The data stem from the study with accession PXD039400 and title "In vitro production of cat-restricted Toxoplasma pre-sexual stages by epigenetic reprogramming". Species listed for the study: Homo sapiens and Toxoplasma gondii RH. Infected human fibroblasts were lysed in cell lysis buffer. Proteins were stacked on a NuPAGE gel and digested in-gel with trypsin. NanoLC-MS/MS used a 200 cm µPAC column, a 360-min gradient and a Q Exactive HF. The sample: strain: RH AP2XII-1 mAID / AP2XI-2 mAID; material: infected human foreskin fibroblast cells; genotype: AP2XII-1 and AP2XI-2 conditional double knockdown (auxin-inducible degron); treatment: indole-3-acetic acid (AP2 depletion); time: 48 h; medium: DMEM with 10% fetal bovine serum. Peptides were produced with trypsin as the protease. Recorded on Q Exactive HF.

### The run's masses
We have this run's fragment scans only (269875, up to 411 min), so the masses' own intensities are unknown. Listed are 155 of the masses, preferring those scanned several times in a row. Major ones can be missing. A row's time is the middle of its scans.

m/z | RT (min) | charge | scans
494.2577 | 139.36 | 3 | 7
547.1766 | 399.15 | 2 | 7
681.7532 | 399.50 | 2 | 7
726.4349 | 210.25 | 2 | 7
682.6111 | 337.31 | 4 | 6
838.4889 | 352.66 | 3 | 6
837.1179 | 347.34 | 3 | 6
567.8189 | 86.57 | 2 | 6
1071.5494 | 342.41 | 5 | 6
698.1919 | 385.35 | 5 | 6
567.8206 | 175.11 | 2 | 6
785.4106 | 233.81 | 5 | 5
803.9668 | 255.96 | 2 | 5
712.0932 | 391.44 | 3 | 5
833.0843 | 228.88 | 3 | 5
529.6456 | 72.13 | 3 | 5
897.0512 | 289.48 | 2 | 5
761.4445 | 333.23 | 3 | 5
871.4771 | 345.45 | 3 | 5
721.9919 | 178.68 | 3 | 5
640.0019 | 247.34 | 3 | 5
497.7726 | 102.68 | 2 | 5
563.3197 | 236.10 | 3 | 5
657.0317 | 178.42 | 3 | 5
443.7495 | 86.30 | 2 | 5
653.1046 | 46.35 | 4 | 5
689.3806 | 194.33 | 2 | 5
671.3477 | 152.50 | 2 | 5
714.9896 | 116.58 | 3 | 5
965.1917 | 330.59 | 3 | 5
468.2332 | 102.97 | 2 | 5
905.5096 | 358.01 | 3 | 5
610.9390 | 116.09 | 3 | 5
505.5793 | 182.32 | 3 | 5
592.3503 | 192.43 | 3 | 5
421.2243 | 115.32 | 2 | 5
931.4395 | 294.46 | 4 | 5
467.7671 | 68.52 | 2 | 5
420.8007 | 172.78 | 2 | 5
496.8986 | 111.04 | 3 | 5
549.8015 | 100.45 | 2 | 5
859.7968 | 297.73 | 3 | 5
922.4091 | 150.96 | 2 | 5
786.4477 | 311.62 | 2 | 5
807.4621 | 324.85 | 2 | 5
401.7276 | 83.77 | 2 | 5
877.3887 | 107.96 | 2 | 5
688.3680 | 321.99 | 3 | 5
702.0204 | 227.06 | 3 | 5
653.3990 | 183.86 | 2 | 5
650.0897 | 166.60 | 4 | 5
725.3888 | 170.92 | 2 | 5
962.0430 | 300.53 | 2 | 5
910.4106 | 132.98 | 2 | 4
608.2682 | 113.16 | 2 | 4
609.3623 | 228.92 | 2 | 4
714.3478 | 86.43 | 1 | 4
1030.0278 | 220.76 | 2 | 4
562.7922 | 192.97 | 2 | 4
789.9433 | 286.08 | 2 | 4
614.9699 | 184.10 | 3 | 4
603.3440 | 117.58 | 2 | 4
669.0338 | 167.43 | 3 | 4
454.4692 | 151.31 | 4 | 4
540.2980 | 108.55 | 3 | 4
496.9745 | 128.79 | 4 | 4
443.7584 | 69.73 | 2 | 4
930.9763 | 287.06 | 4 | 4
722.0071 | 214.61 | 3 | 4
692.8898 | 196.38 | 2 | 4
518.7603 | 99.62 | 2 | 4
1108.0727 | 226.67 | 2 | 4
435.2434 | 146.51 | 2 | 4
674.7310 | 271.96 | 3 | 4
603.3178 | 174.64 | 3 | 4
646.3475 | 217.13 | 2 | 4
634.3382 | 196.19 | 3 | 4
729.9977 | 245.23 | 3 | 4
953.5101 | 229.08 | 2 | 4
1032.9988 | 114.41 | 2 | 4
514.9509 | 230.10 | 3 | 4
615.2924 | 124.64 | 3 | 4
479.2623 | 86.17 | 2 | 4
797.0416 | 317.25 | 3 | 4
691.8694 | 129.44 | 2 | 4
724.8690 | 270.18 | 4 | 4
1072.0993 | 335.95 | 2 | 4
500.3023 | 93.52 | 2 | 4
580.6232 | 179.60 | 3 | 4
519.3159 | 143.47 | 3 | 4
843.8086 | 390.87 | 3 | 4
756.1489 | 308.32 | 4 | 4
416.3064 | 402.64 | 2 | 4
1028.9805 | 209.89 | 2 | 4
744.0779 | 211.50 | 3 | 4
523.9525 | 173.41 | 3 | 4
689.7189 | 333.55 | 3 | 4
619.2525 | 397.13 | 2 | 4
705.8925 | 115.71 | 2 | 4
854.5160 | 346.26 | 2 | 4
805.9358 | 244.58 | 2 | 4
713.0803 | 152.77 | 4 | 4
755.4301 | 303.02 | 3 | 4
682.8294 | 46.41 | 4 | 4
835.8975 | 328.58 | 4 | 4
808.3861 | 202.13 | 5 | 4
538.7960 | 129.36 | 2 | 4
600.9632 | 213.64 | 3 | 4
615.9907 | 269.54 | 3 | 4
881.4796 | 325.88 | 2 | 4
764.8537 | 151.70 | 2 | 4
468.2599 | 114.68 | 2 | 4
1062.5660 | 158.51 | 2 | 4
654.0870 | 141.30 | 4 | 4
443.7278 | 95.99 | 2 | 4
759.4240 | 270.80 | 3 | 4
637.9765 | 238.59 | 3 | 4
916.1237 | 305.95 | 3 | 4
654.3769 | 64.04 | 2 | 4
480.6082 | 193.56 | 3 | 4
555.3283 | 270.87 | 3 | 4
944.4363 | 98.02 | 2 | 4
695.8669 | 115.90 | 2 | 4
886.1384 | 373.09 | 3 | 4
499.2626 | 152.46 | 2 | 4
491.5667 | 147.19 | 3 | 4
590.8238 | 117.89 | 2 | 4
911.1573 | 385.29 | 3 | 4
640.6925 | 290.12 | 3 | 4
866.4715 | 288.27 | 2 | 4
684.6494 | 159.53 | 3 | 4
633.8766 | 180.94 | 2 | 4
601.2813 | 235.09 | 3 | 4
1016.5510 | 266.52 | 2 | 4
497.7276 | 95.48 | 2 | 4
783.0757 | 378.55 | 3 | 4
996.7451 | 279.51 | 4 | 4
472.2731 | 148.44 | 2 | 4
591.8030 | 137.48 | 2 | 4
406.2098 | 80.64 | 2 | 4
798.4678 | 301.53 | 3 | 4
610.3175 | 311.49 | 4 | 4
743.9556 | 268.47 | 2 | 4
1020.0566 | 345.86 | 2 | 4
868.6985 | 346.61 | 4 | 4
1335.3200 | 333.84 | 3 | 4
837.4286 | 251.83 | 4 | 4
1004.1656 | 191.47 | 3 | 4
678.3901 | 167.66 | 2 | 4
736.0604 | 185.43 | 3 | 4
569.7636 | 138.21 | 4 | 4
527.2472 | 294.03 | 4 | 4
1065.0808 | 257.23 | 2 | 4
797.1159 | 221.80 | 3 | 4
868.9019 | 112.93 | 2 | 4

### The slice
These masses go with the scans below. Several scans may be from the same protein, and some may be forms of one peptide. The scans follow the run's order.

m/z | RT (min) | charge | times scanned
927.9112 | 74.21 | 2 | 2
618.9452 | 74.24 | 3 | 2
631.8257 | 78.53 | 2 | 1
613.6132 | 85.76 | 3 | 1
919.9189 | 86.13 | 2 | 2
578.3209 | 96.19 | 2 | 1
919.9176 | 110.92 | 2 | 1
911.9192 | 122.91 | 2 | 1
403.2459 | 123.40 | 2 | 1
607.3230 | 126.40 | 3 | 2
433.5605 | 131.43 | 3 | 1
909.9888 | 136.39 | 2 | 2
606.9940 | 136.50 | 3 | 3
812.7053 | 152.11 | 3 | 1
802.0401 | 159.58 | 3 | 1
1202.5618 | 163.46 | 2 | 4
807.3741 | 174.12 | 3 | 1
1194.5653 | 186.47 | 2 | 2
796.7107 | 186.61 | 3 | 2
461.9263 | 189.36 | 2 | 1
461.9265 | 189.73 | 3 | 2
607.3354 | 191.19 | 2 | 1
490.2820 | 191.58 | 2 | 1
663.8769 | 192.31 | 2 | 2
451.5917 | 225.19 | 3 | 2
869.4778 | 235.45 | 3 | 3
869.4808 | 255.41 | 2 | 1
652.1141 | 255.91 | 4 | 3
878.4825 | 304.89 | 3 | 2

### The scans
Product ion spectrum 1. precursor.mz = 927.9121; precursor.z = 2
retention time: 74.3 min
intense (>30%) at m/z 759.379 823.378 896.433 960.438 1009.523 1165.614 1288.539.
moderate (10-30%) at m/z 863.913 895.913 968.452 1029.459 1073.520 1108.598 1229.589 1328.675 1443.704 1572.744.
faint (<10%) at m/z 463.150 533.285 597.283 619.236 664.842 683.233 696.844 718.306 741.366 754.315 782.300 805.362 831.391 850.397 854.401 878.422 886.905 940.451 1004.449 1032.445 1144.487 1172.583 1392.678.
Ion assignments:
- 463.150: b4
- 533.285: y5-CH4SO
- 597.283: y5
- 619.236: b6-CH4SO
- 664.842: y12-CH4SO 2+
- 683.233: b6
- 696.844: y12 2+
- 718.306: b7-CH4SO
- 759.379: y7-CH4SO
- 782.300: b7
- 805.362: y7-H2O
- 823.378: y7
- 831.391: b8-CH4SO
- 854.401: y15 2+
- 895.913: p-CH4SO 2+
- 896.433: y8-CH4SO
- 960.438: y8
- 968.452: b9-CH4SO
- 1004.449: a9
- 1009.523: y9-CH4SO
- 1032.445: b9
- 1073.520: y9
- 1108.598: y10-CH4SO
- 1165.614: y11-CH4SO
- 1172.583: y10
- 1328.675: y12-CH4SO
- 1392.678: y12
- 1443.704: y13-CH4SO
- 1572.744: y14-CH4SO
Top candidate: M(+15.99)AEDYGVLHPEGM(+15.99)AFR
Certainty: almost certain, 99%

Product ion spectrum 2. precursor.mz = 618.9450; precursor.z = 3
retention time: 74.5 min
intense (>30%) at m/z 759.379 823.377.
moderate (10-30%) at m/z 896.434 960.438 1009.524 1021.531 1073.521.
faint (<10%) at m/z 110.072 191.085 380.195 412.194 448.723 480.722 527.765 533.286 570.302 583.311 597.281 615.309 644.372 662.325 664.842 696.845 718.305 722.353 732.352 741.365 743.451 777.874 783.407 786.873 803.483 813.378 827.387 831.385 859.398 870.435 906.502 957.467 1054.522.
The same neutral mass as scan 1, in a different charge state and at about the same time. The peaks in common include that scan's y5, y7, y8, y9 and y12 2+.
Ion assignments:
- 110.072: immonium H
- 191.085: a2
- 380.195: y7-CH4SO 2+
- 412.194: y7 2+
- 448.723: y8-CH4SO 2+
- 480.722: y8 2+
- 533.286: y5-CH4SO
- 583.311: y11-CH4SO 2+
- 597.281: y5
- 615.309: y11 2+
- 662.325: y6-CH4SO
- 664.842: y12-CH4SO 2+
- 696.845: y12 2+
- 718.305: b7-CH4SO
- 759.379: y7-CH4SO
- 823.377: y7
- 831.385: b8-CH4SO
- 896.434: y8-CH4SO
- 960.438: y8
- 1009.524: y9-CH4SO
- 1073.521: y9
Top candidate: M(+15.99)AEDYGVLHPEGM(+15.99)AFR
Certainty: highly likely, 90%

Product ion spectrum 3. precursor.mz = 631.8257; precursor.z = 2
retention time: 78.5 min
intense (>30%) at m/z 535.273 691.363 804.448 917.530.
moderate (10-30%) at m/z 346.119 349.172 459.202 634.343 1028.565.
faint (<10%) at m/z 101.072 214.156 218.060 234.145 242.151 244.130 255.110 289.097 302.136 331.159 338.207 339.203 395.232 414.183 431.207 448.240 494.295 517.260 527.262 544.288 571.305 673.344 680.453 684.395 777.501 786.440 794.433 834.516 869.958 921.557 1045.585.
Ion assignments:
- 101.072: immonium Q
- 214.156: internal QL-CO
- 218.060: b2
- 234.145: y2
- 242.151: internal QL
- 244.130: internal GVS
- 289.097: internal C(+57.02)Q
- 302.136: internal SVD
- 331.159: y3-H2O
- 346.119: b3
- 349.172: y3
- 431.207: a4
- 448.240: y4
- 459.202: b4
- 517.260: y5-H2O
- 535.273: y5
- 634.343: y6
- 691.363: y7
- 786.440: y8-H2O
- 804.448: y8
- 917.530: y9
- 1028.565: y10-NH3
- 1045.585: y10
Top candidate: GC(+57.02)QLLGVSVDSK
Certainty: almost certain, 99%

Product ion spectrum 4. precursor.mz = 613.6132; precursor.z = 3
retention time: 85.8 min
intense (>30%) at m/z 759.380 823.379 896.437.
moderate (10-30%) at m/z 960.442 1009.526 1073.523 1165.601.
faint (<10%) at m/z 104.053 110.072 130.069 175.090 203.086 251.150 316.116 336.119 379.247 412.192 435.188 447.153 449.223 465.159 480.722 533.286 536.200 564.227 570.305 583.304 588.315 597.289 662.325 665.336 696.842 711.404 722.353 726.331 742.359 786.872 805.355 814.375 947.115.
Relative to scan 1, this peptide measures about 15.99 Da lighter. The peaks in common include scan 1's y5, y7, y8, y9 and y12 2+. Moved by the same mass: scan 1's b4 to 447.153.
Ion assignments:
- 104.053: immonium M
- 110.072: immonium H
- 175.090: a2
- 203.086: b2
- 316.116: internal AED
- 336.119: internal DYG
- 412.192: y7 2+
- 435.188: internal DYGV
- 447.153: b4
- 480.722: y8 2+
- 533.286: y5-CH4SO
- 597.289: y5
- 662.325: y6-CH4SO
- 696.842: y12 2+
- 726.331: y6
- 759.380: y7-CH4SO
- 805.355: y7-H2O
- 823.379: y7
- 896.437: y8-CH4SO
- 960.442: y8
- 1009.526: y9-CH4SO
- 1073.523: y9
Top candidate: MAEDYGVLHPEGM(+15.99)AFR
Certainty: highly likely, 90%

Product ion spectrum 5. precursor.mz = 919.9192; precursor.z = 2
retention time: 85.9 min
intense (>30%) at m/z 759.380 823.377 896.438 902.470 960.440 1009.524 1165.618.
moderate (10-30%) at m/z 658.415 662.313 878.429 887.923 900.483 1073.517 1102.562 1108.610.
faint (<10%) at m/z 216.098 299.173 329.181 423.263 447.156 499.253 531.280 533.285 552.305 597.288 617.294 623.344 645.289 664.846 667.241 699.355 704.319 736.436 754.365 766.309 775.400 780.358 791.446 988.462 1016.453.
Same neutral mass as scan 4, in a different charge state and at about the same time. Shared peaks include that scan's b4, y5, y7, y8 and y9.
Ion assignments:
- 447.156: b4
- 533.285: y5-CH4SO
- 597.288: y5
- 667.241: b6
- 754.365: y13 2+
- 759.380: y7-CH4SO
- 766.309: b7
- 823.377: y7
- 896.438: y8-CH4SO
- 960.440: y8
- 988.462: a9
- 1009.524: y9-CH4SO
- 1016.453: b9
- 1073.517: y9
- 1165.618: y11-CH4SO
Top candidate: MAEDYGVLHPEGM(+15.99)AFR
Certainty: highly likely, 90%

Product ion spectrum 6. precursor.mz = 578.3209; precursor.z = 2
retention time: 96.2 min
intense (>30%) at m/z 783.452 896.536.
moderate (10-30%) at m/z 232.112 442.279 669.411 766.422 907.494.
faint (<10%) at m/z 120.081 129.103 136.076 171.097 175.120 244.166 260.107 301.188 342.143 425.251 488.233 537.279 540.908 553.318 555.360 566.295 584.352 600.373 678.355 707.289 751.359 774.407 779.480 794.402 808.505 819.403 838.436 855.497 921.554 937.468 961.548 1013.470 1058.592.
Ion assignments:
- 175.120: y1
- 232.112: a2
- 260.107: b2
- 425.251: y4-NH3
- 442.279: y4
- 555.360: y5
- 669.411: y6
- 766.422: y7-NH3
- 783.452: y7
- 896.536: y8
Top candidate: C(+57.02)VINNLPLGR
Certainty: almost certain, 99%

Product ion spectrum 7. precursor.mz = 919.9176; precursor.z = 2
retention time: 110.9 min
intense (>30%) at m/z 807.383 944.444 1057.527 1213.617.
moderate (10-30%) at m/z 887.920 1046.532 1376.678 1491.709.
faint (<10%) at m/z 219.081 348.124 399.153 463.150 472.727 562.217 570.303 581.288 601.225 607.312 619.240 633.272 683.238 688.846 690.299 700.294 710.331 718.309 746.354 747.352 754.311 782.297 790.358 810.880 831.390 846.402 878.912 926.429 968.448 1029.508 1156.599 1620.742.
Compared with scan 1, the neutral mass is about 15.99 Da lighter. Recurring here: that scan's b4, b6 and b7. Moved by the same mass: that scan's y5 to 581.288, y7 to 807.383, y8 to 944.444, y9 to 1057.527, y10 to 1156.599.
Ion assignments:
- 219.081: b2
- 348.124: b3
- 399.153: b4-CH4SO
- 463.150: b4
- 472.727: y8 2+
- 562.217: b5-CH4SO
- 581.288: y5
- 607.312: y11 2+
- 619.240: b6-CH4SO
- 633.272: internal PEGMAF
- 683.238: b6
- 688.846: y12 2+
- 710.331: y6
- 718.309: b7-CH4SO
- 746.354: y13 2+
- 754.311: a7
- 782.297: b7
- 790.358: y7-NH3
- 807.383: y7
- 810.880: y14 2+
- 831.390: b8-CH4SO
- 846.402: y15 2+
- 887.920: p-CH4SO 2+
- 926.429: y8-H2O
- 944.444: y8
- 968.448: b9-CH4SO
- 1057.527: y9
- 1156.599: y10
- 1213.617: y11
- 1376.678: y12
- 1491.709: y13
- 1620.742: y14
Top candidate: M(+15.99)AEDYGVLHPEGMAFR
Certainty: almost certain, 99%

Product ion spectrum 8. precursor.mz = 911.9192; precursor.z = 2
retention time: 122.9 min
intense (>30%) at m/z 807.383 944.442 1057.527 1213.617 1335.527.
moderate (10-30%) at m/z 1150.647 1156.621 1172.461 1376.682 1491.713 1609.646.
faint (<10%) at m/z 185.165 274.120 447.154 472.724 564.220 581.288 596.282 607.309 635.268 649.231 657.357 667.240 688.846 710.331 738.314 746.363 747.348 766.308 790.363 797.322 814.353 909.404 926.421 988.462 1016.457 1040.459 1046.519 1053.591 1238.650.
Relative to scan 4, this peptide measures about 15.99 Da lighter. Recurring here: scan 4's b4. Shifted by that mass, divided by the ion's charge: scan 4's y5 to 581.288, y6 to 710.331, y7 to 807.383, y8 to 944.442, y8 2+ to 472.724.
Ion assignments:
- 447.154: b4
- 472.724: y8 2+
- 581.288: y5
- 607.309: y11 2+
- 649.231: b6-H2O
- 667.240: b6
- 688.846: y12 2+
- 710.331: y6
- 738.314: a7
- 746.363: y13 2+
- 766.308: b7
- 790.363: y7-NH3
- 807.383: y7
- 944.442: y8
- 988.462: a9
- 1016.457: b9
- 1057.527: y9
- 1213.617: y11
- 1376.682: y12
- 1491.713: y13
Top candidate: MAEDYGVLHPEGMAFR
Certainty: almost certain, 99%

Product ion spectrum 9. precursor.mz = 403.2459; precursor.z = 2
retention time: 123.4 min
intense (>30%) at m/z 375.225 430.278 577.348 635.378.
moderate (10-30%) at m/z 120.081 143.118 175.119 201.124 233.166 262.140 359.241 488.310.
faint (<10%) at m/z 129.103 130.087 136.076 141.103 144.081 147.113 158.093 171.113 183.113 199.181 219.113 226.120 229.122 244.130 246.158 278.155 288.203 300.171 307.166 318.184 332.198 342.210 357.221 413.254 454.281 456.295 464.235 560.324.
Ion assignments:
- 120.081: immonium F
- 129.103: y1-H2O
- 130.087: y1-NH3
- 143.118: a2
- 147.113: y1
- 171.113: b2
- 244.130: y2-H2O
- 262.140: y2
- 300.171: b3-H2O
- 318.184: b3
- 375.225: y3
- 413.254: b4-H2O
- 488.310: y4
- 635.378: y5
Top candidate: GLFLIDK
Certainty: almost certain, 99%

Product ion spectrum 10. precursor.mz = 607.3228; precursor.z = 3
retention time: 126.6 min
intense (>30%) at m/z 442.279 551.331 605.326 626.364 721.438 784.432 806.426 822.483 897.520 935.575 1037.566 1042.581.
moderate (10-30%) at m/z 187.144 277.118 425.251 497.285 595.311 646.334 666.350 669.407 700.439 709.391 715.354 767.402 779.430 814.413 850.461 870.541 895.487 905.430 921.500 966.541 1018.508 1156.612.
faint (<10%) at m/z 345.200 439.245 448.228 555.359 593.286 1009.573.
Relative to scan 6, the neutral mass is about 664.32 Da heavier. Shared peaks include that scan's y4, y5 and y6.
Ion assignments:
- 425.251: y4-NH3
- 442.279: y4
- 555.359: y5
- 646.334: b6-H2O
- 669.407: y6
- 767.402: y7-NH3
- 784.432: y7
- 814.413: b15-H2O 2+
- 897.520: y8
- 905.430: b8-H2O
- 1018.508: b9-H2O
- 1156.612: y10
Top candidate: EGVLQHC(+57.02)VIN(+0.98)NLPLGR
Certainty: highly likely, 85%

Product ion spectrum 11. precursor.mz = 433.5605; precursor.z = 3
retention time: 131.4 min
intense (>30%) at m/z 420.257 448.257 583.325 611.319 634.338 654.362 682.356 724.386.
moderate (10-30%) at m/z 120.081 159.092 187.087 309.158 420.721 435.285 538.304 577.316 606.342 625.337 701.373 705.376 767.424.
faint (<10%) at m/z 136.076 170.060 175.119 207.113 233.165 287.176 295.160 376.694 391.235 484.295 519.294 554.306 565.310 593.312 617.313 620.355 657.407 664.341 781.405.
Ion assignments:
- 136.076: immonium Y
- 309.158: b5 2+
- 519.294: y4
- 617.313: b5
- 682.356: y5
Top candidate: QKM(+15.99)VNYIQMK
Certainty: about even, 60%

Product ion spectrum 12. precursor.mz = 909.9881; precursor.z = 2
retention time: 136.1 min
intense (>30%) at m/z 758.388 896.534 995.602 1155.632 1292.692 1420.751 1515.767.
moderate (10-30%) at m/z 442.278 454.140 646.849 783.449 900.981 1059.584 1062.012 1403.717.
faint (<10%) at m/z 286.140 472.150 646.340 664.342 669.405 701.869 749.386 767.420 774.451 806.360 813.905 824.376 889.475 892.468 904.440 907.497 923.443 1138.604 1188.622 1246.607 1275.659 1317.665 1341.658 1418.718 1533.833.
Against scan 10, this peptide measures about 0.98 Da lighter. The peaks in common include that scan's y4 and y6. Shifted by that mass: that scan's y7 to 783.449, y8 to 896.534, y10 to 1155.632.
Ion assignments:
- 286.140: b3
- 442.278: y4
- 646.849: y11 2+
- 664.342: b6
- 669.405: y6
- 767.420: y13 2+
- 783.449: y7
- 806.360: b7-H2O
- 824.376: b7
- 896.534: y8
- 900.981: p-H2O 2+
- 923.443: b8
- 995.602: y9
- 1138.604: y10-NH3
- 1155.632: y10
- 1246.607: b11-H2O
- 1275.659: y11-NH3
- 1292.692: y11
- 1403.717: y12-NH3
- 1420.751: y12
- 1533.833: y13
Top candidate: EGVLQHC(+57.02)VINNLPLGR
Certainty: almost certain, 99%

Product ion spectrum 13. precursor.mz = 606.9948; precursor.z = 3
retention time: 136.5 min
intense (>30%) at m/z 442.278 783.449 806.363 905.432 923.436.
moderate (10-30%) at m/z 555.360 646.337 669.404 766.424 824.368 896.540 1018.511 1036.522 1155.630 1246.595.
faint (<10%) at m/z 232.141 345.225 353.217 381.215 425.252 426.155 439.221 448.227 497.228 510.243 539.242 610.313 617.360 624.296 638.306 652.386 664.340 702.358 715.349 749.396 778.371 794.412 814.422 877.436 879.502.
The same neutral mass as scan 12, in a different charge state and at about the same time. The peaks in common include that scan's b6, b7, b8, y4, y6, y7, y8 and y10.
Ion assignments:
- 232.141: y2
- 345.225: y3
- 381.215: b4-H2O
- 425.252: y4-NH3
- 426.155: internal QHC(+57.02)
- 442.278: y4
- 510.243: b9-NH3 2+
- 539.242: internal LQHC(+57.02)
- 555.360: y5
- 624.296: b11-NH3 2+
- 646.337: b6-H2O
- 652.386: y6-NH3
- 664.340: b6
- 669.404: y6
- 702.358: y12-NH3 2+
- 766.424: y7-NH3
- 783.449: y7
- 794.412: b14 2+
- 806.363: b7-H2O
- 814.422: b15-NH3 2+
- 824.368: b7
- 879.502: y8-NH3
- 896.540: y8
- 905.432: b8-H2O
- 923.436: b8
- 1018.511: b9-H2O
- 1036.522: b9
- 1155.630: y10
- 1246.595: b11-H2O
Top candidate: EGVLQHC(+57.02)VINNLPLGR
Certainty: almost certain, 99%

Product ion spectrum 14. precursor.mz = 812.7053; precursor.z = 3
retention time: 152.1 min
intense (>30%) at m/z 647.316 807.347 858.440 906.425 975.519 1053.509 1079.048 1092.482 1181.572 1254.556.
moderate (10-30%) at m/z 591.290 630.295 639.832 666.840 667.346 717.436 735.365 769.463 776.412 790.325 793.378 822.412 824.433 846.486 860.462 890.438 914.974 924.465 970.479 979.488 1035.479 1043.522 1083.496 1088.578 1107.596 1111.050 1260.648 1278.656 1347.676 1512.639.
Ion assignments:
- 591.290: b10 2+
- 630.295: y5-NH3
- 647.316: y5
- 790.325: y6-NH3
- 807.347: y6
- 860.462: b8-CH4SO
- 906.425: y7
- 924.465: b8
- 1035.479: b9-H2O
- 1053.509: b9
- 1092.482: y9
- 1181.572: b10
- 1512.639: y12
Top candidate: M(+15.99)LDALQHVEQYGEVC(+57.02)PANW(+31.99)K
Certainty: less likely, 35%

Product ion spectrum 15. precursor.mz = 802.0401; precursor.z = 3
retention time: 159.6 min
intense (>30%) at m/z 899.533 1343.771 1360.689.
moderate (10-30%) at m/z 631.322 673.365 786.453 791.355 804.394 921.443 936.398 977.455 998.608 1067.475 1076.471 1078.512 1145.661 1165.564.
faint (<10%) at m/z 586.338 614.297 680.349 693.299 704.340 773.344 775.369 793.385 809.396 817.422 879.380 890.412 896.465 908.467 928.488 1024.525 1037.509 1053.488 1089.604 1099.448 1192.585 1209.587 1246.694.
Ion assignments:
- 614.297: y5-NH3
- 631.322: y5
- 791.355: y6
- 809.396: b7
- 890.412: y7
- 908.467: b8
- 1037.509: b9
- 1076.471: y9
- 1165.564: b10
Top candidate: MLDALQHVEQYGEVC(+57.02)PANW(+15.99)K
Certainty: less likely, 30%
Other possibilities: MLDALQHVEQYGEVC(+57.02)P(+15.99)ANWK - less likely, 5%
Too few site-determining ions to place the modification firmly.

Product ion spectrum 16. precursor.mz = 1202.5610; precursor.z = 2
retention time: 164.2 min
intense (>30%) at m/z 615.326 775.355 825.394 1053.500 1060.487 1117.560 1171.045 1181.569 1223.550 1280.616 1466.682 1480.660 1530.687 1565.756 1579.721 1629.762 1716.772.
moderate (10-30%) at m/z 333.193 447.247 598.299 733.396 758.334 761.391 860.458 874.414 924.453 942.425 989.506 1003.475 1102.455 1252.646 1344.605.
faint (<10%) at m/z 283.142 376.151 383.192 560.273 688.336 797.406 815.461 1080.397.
Ion assignments:
- 283.142: internal PAN
- 333.193: y2
- 376.151: b3
- 383.192: b4-CH4SO
- 560.273: b5
- 598.299: y5-NH3
- 615.326: y5
- 688.336: b6
- 758.334: y6-NH3
- 761.391: b7-CH4SO
- 775.355: y6
- 825.394: b7
- 860.458: b8-CH4SO
- 874.414: y7
- 924.453: b8
- 989.506: b9-CH4SO
- 1003.475: y8
- 1053.500: b9
- 1060.487: y9
- 1117.560: b10-CH4SO
- 1181.569: b10
- 1223.550: y10
- 1344.605: b11
- 1466.682: b13-CH4SO
- 1480.660: y12
- 1530.687: b13
- 1565.756: b14-CH4SO
- 1579.721: y13
- 1629.762: b14
- 1716.772: y14
Top candidate: M(+15.99)LDALQHVEQYGEVC(+57.02)PANWK
Certainty: almost certain, 98%

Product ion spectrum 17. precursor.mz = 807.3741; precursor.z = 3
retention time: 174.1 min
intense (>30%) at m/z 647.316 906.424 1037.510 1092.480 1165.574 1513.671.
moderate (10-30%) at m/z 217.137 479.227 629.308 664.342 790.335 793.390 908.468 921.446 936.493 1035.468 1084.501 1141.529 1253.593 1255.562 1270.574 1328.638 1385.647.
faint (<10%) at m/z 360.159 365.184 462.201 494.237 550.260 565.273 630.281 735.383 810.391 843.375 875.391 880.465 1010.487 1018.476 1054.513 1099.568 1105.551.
Ion assignments:
- 217.137: a2
- 360.159: b3
- 365.184: y2
- 462.201: y3-NH3
- 479.227: y3
- 494.237: internal QHVE
- 550.260: y4
- 630.281: y5-NH3
- 647.316: y5
- 906.424: y7
- 908.468: b8
- 1035.468: y8
- 1037.510: b9
- 1092.480: y9
- 1165.574: b10
- 1255.562: y10
- 1328.638: b11
- 1385.647: b12
Top candidate: MLDALQHVEQYGEVC(+57.02)PANW(+31.99)K
Certainty: highly likely, 90%

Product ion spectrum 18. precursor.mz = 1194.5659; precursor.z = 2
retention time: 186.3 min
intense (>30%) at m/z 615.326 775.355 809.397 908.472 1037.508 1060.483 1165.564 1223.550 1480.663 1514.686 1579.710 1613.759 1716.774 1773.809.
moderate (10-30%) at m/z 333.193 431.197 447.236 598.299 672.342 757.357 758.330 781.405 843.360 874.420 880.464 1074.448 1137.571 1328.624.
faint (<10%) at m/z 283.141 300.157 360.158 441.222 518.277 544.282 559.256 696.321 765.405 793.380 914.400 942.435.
Against scan 16, the neutral mass is about 15.99 Da lighter. Shared peaks include scan 16's y5, y6, y7, y9, y10, y12, y13 and y14. Moved by the same mass: that scan's b3 to 360.158, b5 to 544.282, b6 to 672.342, b7 to 809.397, b8 to 908.472.
Ion assignments:
- 283.141: internal PAN
- 300.157: internal LDA
- 333.193: y2
- 360.158: b3
- 431.197: b4
- 447.236: y3
- 518.277: y4
- 544.282: b5
- 598.299: y5-NH3
- 615.326: y5
- 672.342: b6
- 758.330: y6-NH3
- 775.355: y6
- 781.405: a7
- 809.397: b7
- 874.420: y7
- 880.464: a8
- 908.472: b8
- 914.400: y15-NH3 2+
- 1037.508: b9
- 1060.483: y9
- 1137.571: a10
- 1165.564: b10
- 1223.550: y10
- 1328.624: b11
- 1480.663: y12
- 1514.686: b13
- 1579.710: y13
- 1613.759: b14
- 1716.774: y14
- 1773.809: b15
Top candidate: MLDALQHVEQYGEVC(+57.02)PANWK
Certainty: almost certain, 99%

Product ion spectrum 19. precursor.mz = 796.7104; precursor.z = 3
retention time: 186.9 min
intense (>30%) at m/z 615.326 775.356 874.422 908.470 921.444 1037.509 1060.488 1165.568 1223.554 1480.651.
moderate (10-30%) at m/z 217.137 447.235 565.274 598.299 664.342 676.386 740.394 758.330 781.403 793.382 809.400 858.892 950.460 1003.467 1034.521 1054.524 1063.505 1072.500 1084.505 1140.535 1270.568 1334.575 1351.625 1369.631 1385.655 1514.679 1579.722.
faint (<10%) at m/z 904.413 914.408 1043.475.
The same neutral mass as scan 18, at another charge. Shared peaks include that scan's y3, y5, y6, y7, y9, y10, y12 and y13.
Ion assignments:
- 217.137: a2
- 447.235: y3
- 598.299: y5-NH3
- 615.326: y5
- 758.330: y6-NH3
- 775.356: y6
- 781.403: a7
- 809.400: b7
- 858.892: y14 2+
- 874.422: y7
- 908.470: b8
- 914.408: y15-NH3 2+
- 1003.467: y8
- 1037.509: b9
- 1060.488: y9
- 1072.500: y18 2+
- 1165.568: b10
- 1223.554: y10
- 1334.575: y11-NH3
- 1351.625: y11
- 1385.655: b12
- 1480.651: y12
- 1514.679: b13
- 1579.722: y13
Top candidate: MLDALQHVEQYGEVC(+57.02)PANWK
Certainty: almost certain, 99%

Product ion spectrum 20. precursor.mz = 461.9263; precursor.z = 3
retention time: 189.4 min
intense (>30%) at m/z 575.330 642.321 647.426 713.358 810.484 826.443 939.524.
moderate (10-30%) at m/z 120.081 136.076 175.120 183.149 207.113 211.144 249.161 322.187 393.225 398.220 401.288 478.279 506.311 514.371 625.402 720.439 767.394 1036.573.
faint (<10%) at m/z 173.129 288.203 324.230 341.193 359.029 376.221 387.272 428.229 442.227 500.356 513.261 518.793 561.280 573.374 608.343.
Ion assignments:
- 120.081: immonium F
- 173.129: a2
- 183.149: internal PL-CO
- 211.144: internal PL
- 324.230: internal PLL
- 341.193: y2
- 428.229: y3
- 518.793: y9 2+
- 642.321: y5
- 713.358: y6
- 826.443: y7
- 939.524: y8
- 1036.573: y9
Top candidate: ISFPLLADVSH(+57.02)K
Certainty: about even, 45%
Other possibilities: ISFPLLADVSHK(+57.02) - less likely, 25%
Too few site-determining ions to place the modification firmly.

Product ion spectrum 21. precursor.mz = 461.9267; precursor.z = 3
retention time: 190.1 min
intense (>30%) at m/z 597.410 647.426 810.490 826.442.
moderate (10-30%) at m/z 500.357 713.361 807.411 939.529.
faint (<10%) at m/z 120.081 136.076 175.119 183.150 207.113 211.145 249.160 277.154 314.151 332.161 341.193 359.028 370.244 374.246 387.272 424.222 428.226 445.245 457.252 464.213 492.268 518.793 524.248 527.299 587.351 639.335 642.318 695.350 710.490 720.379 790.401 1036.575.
Ion assignments:
- 120.081: immonium F
- 314.151: internal SFP-H2O
- 332.161: internal SFP
- 341.193: y2
- 428.226: y3
- 445.245: b4
- 518.793: y9 2+
- 527.299: y4
- 642.318: y5
- 695.350: y6-H2O
- 713.361: y6
- 826.442: y7
- 939.529: y8
- 1036.575: y9
Top candidate: ISFPLLADVSH(+57.02)K
Certainty: about even, 55%
Other possibilities: ISFPLLADVSHK(+57.02) - less likely, 15%
Too few site-determining ions to place the modification firmly.

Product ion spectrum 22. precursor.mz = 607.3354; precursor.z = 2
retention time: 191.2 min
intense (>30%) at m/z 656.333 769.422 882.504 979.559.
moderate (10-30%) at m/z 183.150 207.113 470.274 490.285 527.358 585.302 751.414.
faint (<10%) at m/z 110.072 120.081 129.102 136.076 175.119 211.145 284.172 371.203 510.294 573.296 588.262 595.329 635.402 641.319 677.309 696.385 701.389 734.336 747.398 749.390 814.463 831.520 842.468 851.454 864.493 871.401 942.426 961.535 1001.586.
Ion assignments:
- 110.072: immonium H
- 120.081: immonium F
- 129.102: y1-H2O
- 183.150: internal PL-CO
- 207.113: a2
- 211.145: internal PL
- 284.172: y2
- 371.203: y3
- 470.274: y4
- 490.285: y9 2+
- 510.294: internal PLLAD
- 585.302: y5
- 656.333: y6
- 751.414: y7-H2O
- 769.422: y7
- 864.493: y8-H2O
- 882.504: y8
- 979.559: y9
Top candidate: SFPLLADVSHK
Certainty: almost certain, 99%

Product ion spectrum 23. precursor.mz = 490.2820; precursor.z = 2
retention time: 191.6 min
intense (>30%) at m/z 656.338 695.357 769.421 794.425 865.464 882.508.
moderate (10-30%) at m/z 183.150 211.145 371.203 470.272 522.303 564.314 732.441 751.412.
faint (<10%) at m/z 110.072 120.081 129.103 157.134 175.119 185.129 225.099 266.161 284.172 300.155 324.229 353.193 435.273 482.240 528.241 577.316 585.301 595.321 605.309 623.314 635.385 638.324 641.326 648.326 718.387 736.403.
Relative to scan 22, this peptide measures about 234.11 Da lighter. Recurring here: scan 22's y2, y3, y4, y5, y6, y7 and y8.
Ion assignments:
- 110.072: immonium H
- 129.103: y1-H2O
- 157.134: internal LA-CO
- 183.150: a2
- 185.129: internal LA
- 211.145: b2
- 225.099: internal SH
- 266.161: y2-H2O
- 284.172: y2
- 300.155: internal LAD
- 324.229: b3
- 353.193: y3-H2O
- 371.203: y3
- 470.272: y4
- 585.301: y5
- 638.324: y6-H2O
- 656.338: y6
- 751.412: y7-H2O
- 769.421: y7
- 882.508: y8
Top candidate: PLLADVSHK
Certainty: almost certain, 99%

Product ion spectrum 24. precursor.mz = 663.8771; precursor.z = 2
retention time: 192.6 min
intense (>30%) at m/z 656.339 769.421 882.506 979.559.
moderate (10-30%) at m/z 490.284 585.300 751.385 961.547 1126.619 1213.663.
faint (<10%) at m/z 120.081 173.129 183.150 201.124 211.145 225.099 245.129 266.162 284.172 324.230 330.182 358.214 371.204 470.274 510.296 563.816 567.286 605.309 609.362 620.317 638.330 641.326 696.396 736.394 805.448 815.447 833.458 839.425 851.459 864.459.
Against scan 22, the neutral mass is about 113.08 Da heavier. Shared peaks include that scan's y3, y4, y5, y6, y7, y8, y9 and y9 2+.
Ion assignments:
- 120.081: immonium F
- 173.129: a2
- 183.150: internal PL-CO
- 201.124: b2
- 211.145: internal PL
- 225.099: internal SH
- 245.129: internal FP
- 266.162: y2-H2O
- 284.172: y2
- 324.230: internal PLL
- 330.182: b3-H2O
- 358.214: internal FPL
- 371.204: y3
- 470.274: y4
- 490.284: y9 2+
- 510.296: internal PLLAD
- 563.816: y10 2+
- 567.286: y5-H2O
- 585.300: y5
- 609.362: internal PLLADV
- 638.330: y6-H2O
- 656.339: y6
- 769.421: y7
- 882.506: y8
- 961.547: y9-H2O
- 979.559: y9
- 1126.619: y10
- 1213.663: y11
Top candidate: ISFPLLADVSHK
Certainty: almost certain, 99%

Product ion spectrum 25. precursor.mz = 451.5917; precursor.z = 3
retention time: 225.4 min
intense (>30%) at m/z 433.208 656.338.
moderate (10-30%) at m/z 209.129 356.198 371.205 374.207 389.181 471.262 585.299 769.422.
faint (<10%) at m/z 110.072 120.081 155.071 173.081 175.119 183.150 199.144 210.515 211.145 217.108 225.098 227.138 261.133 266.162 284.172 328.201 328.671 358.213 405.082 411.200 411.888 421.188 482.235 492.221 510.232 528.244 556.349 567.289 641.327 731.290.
Relative to scan 24, this peptide measures about 26.01 Da heavier. Shared peaks include scan 24's y2, y3, y5, y6 and y7. Shifted by that mass: scan 24's b2 to 227.138.
Ion assignments:
- 110.072: immonium H
- 120.081: immonium F
- 183.150: internal PL-CO
- 199.144: a2
- 209.129: b2-H2O
- 211.145: internal PL
- 225.098: internal SH
- 227.138: b2
- 266.162: y2-H2O
- 284.172: y2
- 328.671: y6 2+
- 356.198: b3-H2O
- 358.213: internal FPL
- 371.205: y3
- 374.207: b3
- 471.262: b4
- 567.289: y5-H2O
- 585.299: y5
- 656.338: y6
- 769.422: y7
Top candidate: (+26.02)-ISFPLLADVSHK
Certainty: highly likely, 90%

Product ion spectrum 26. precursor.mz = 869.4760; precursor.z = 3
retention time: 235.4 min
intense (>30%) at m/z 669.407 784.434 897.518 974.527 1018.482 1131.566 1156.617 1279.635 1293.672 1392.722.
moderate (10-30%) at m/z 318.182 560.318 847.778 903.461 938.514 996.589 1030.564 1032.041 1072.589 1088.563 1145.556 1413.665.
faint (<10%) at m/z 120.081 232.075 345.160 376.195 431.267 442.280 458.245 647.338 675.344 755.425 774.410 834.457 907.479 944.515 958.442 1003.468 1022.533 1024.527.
Relative to scan 10, the neutral mass is about 786.46 Da heavier. The peaks in common include that scan's y4, y6, y7, y8 and y10.
Ion assignments:
- 120.081: immonium F
- 318.182: b3
- 431.267: b4
- 442.280: y4
- 647.338: y11 2+
- 669.407: y6
- 784.434: y7
- 897.518: y8
- 974.527: y17 2+
- 996.589: y9
- 1032.041: y18 2+
- 1156.617: y10
- 1293.672: y11
Top candidate: GLFLIDKEGVLQHC(+57.02)VIN(+0.98)NLPLGR
Certainty: almost certain, 98%

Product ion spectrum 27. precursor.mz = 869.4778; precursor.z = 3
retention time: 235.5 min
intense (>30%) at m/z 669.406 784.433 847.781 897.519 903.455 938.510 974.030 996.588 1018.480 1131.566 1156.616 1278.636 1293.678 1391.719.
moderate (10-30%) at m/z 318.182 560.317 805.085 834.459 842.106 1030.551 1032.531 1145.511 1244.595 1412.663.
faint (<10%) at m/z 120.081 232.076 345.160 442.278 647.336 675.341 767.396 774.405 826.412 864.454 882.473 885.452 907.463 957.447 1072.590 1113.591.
The same precursor as scan 26 and at about the same time. Recurring here: scan 26's y4, y6, y7, y8, y9, y10, y11 and y11 2+.
Ion assignments:
- 120.081: immonium F
- 318.182: b3
- 442.278: y4
- 647.336: y11 2+
- 669.406: y6
- 784.433: y7
- 897.519: y8
- 996.588: y9
- 1156.616: y10
- 1293.678: y11
Top candidate: GLFLIDKEGVLQHC(+57.02)VIN(+0.98)NLPLGR
Certainty: highly likely, 90%

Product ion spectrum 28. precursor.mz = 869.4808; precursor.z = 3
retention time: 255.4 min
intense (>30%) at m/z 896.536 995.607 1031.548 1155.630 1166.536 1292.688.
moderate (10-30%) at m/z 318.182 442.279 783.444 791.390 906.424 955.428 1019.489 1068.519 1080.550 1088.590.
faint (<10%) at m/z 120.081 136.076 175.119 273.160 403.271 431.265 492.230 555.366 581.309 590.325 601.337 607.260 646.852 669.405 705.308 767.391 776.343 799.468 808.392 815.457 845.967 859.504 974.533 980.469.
The same precursor as scan 27, but 20 min later. A modification may sit on another residue here, which would move the fragments between the two sites. Recurring here: scan 27's b3, y4 and y6.
Ion assignments:
- 120.081: immonium F
- 175.119: y1
- 318.182: b3
- 403.271: a4
- 431.265: b4
- 442.279: y4
- 555.366: y5
- 646.852: y11 2+
- 669.405: y6
- 783.444: y7
- 845.967: y15 2+
- 896.536: y8
- 974.533: y17 2+
- 995.607: y9
- 1088.590: y19 2+
- 1155.630: y10
- 1292.688: y11
Top candidate: GLFLIDKEGVLQ(+0.98)HC(+57.02)VINNLPLGR
Certainty: more likely than not, 75%
Other possibilities: GLFLIDKEGVLQHC(+57.02)VINNLPLGR via the M+1 peak - less likely, 10%
A deamidated peptide is hard to tell from a heavier isotope of the unmodified one.

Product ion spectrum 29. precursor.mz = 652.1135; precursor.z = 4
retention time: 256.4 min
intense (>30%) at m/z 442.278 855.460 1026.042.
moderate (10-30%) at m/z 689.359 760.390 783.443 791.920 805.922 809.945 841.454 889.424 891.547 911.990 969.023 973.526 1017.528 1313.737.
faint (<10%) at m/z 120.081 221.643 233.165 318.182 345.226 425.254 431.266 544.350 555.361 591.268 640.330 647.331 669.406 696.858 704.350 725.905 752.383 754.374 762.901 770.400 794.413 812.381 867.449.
Relative to scan 26, the neutral mass is about 0.98 Da lighter. Recurring here: that scan's b3, b4, y4 and y6. Moved by the same mass: scan 26's y7 to 783.443.
Ion assignments:
- 120.081: immonium F
- 221.643: y4 2+
- 318.182: b3
- 345.226: y3
- 425.254: y4-NH3
- 431.266: b4
- 442.278: y4
- 544.350: b5
- 555.361: y5
- 669.406: y6
- 725.905: b13 2+
- 783.443: y7
- 805.922: b14 2+
- 855.460: b15 2+
- 911.990: b16 2+
- 969.023: b17 2+
- 973.526: b9
- 1017.528: b18-NH3 2+
- 1026.042: b18 2+
- 1313.737: b12
Top candidate: GLFLIDKEGVLQHC(+57.02)VINNLPLGR
Certainty: almost certain, 99%

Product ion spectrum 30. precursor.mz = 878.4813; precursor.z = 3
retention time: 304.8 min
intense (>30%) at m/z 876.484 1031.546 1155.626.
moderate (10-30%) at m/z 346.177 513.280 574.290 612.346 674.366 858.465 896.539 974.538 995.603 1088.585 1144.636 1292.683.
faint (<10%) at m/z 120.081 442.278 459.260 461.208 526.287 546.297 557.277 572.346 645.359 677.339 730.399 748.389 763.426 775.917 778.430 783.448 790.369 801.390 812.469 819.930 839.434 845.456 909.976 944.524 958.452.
Relative to scan 29, this peptide measures about 28.00 Da heavier. Recurring here: that scan's y4 and y7. Shifted by that mass, divided by the ion's charge: that scan's b3 to 346.177, b4 to 459.260, b5 to 572.346, b14 2+ to 819.930.
Ion assignments:
- 120.081: immonium F
- 346.177: b3
- 442.278: y4
- 459.260: b4
- 572.346: b5
- 763.426: y20 3+
- 783.448: y7
- 819.930: b14 2+
- 845.456: y15 2+
- 896.539: y8
- 909.976: y16 2+
- 944.524: b8
- 995.603: y9
- 1031.546: y18 2+
- 1144.636: y20 2+
- 1155.626: y10
- 1292.683: y11
Top candidate: (+27.99)-GLFLIDKEGVLQHC(+57.02)VINNLPLGR
Certainty: more likely than not, 80%

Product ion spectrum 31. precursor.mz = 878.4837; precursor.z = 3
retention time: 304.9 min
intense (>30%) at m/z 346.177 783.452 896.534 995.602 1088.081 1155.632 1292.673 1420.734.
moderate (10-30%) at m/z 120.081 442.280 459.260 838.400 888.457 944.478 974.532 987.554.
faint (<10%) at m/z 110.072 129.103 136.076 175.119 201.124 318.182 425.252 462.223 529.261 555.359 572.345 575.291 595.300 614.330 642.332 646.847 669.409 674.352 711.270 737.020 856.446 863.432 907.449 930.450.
Compared with scan 29, this peptide measures about 28.00 Da heavier. The peaks in common include scan 29's y4, y5, y6 and y7. Shifted by that mass: that scan's b3 to 346.177, b4 to 459.260, b5 to 572.345.
Ion assignments:
- 110.072: immonium H
- 120.081: immonium F
- 175.119: y1
- 318.182: a3
- 346.177: b3
- 425.252: y4-NH3
- 442.280: y4
- 459.260: b4
- 555.359: y5
- 572.345: b5
- 646.847: y11 2+
- 669.409: y6
- 783.452: y7
- 896.534: y8
- 995.602: y9
- 1088.081: y19 2+
- 1155.632: y10
- 1292.673: y11
- 1420.734: y12
Top candidate: (+27.99)-GLFLIDKEGVLQHC(+57.02)VINNLPLGR
Certainty: more likely than not, 80%

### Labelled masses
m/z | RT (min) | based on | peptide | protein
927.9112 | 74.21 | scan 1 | M(+15.99)AEDYGVLHPEGM(+15.99)AFR | Peroxiredoxin (A0A0F7V741)
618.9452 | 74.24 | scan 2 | M(+15.99)AEDYGVLHPEGM(+15.99)AFR | Peroxiredoxin (A0A0F7V741)
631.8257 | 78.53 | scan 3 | GC(+57.02)QLLGVSVDSK | Peroxiredoxin (A0A0F7V741)
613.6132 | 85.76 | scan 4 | MAEDYGVLHPEGM(+15.99)AFR | Peroxiredoxin (A0A0F7V741)
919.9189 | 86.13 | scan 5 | MAEDYGVLHPEGM(+15.99)AFR | Peroxiredoxin (A0A0F7V741)
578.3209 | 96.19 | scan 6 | C(+57.02)VINNLPLGR | Peroxiredoxin (A0A0F7V741)
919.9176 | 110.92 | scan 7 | M(+15.99)AEDYGVLHPEGMAFR | Peroxiredoxin (A0A0F7V741)
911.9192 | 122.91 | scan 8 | MAEDYGVLHPEGMAFR | Peroxiredoxin (A0A0F7V741)
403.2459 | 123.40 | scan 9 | GLFLIDK | Peroxiredoxin (A0A0F7V741)
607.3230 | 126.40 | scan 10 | EGVLQHC(+57.02)VIN(+0.98)NLPLGR | Peroxiredoxin (A0A0F7V741)
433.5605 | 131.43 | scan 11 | QKM(+15.99)VNYIQMK (uncertain) | TWF2, if the peptide is right
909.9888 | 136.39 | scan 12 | EGVLQHC(+57.02)VINNLPLGR | Peroxiredoxin (A0A0F7V741)
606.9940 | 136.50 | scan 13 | EGVLQHC(+57.02)VINNLPLGR | Peroxiredoxin (A0A0F7V741)
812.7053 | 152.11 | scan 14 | M(+15.99)LDALQHVEQYGEVC(+57.02)PANW(+31.99)K (only a guess) | Peroxiredoxin (A0A0F7V741), if the peptide is right
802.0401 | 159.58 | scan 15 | MLDALQHVEQYGEVC(+57.02)PANW(+15.99)K (only a guess) | Peroxiredoxin (A0A0F7V741), if the peptide is right
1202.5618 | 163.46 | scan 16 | M(+15.99)LDALQHVEQYGEVC(+57.02)PANWK | Peroxiredoxin (A0A0F7V741)
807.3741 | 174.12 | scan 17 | MLDALQHVEQYGEVC(+57.02)PANW(+31.99)K | Peroxiredoxin (A0A0F7V741)
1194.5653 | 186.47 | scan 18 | MLDALQHVEQYGEVC(+57.02)PANWK | Peroxiredoxin (A0A0F7V741)
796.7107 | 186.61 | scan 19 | MLDALQHVEQYGEVC(+57.02)PANWK | Peroxiredoxin (A0A0F7V741)
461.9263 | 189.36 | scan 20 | ISFPLLADVSH(+57.02)K (only a guess) | Peroxiredoxin (A0A0F7V741), if the peptide is right
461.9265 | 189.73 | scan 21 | ISFPLLADVSH(+57.02)K (uncertain) | Peroxiredoxin (A0A0F7V741), if the peptide is right
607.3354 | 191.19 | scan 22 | SFPLLADVSHK | Peroxiredoxin (A0A0F7V741)
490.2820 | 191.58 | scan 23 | PLLADVSHK | Peroxiredoxin (A0A0F7V741)
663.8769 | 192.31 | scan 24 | ISFPLLADVSHK | Peroxiredoxin (A0A0F7V741)
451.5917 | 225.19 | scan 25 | (+26.02)-ISFPLLADVSHK | Peroxiredoxin (A0A0F7V741)
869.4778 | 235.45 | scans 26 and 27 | GLFLIDKEGVLQHC(+57.02)VIN(+0.98)NLPLGR | Peroxiredoxin (A0A0F7V741)
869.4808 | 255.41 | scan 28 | GLFLIDKEGVLQ(+0.98)HC(+57.02)VINNLPLGR (uncertain) | Peroxiredoxin (A0A0F7V741)
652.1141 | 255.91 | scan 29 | GLFLIDKEGVLQHC(+57.02)VINNLPLGR | Peroxiredoxin (A0A0F7V741)
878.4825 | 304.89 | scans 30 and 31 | (+27.99)-GLFLIDKEGVLQHC(+57.02)VINNLPLGR (uncertain) | Peroxiredoxin (A0A0F7V741), if the peptide is right

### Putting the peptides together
- Scans 1, 2, 3, 4, 5, 6, 7, 8, 9, 10, 12, 13, 16, 17, 18, 19, 22, 23, 24, 25, 26, 27, 28 and 29: 10 peptides of Peroxiredoxin (BN1205_006520, A0A0F7V741, Toxoplasma gondii). These scans cover residues 69-80, 99-149 and 157-176 of its 196 residues. Scans 14, 15, 20, 21, 30 and 31 may belong here too.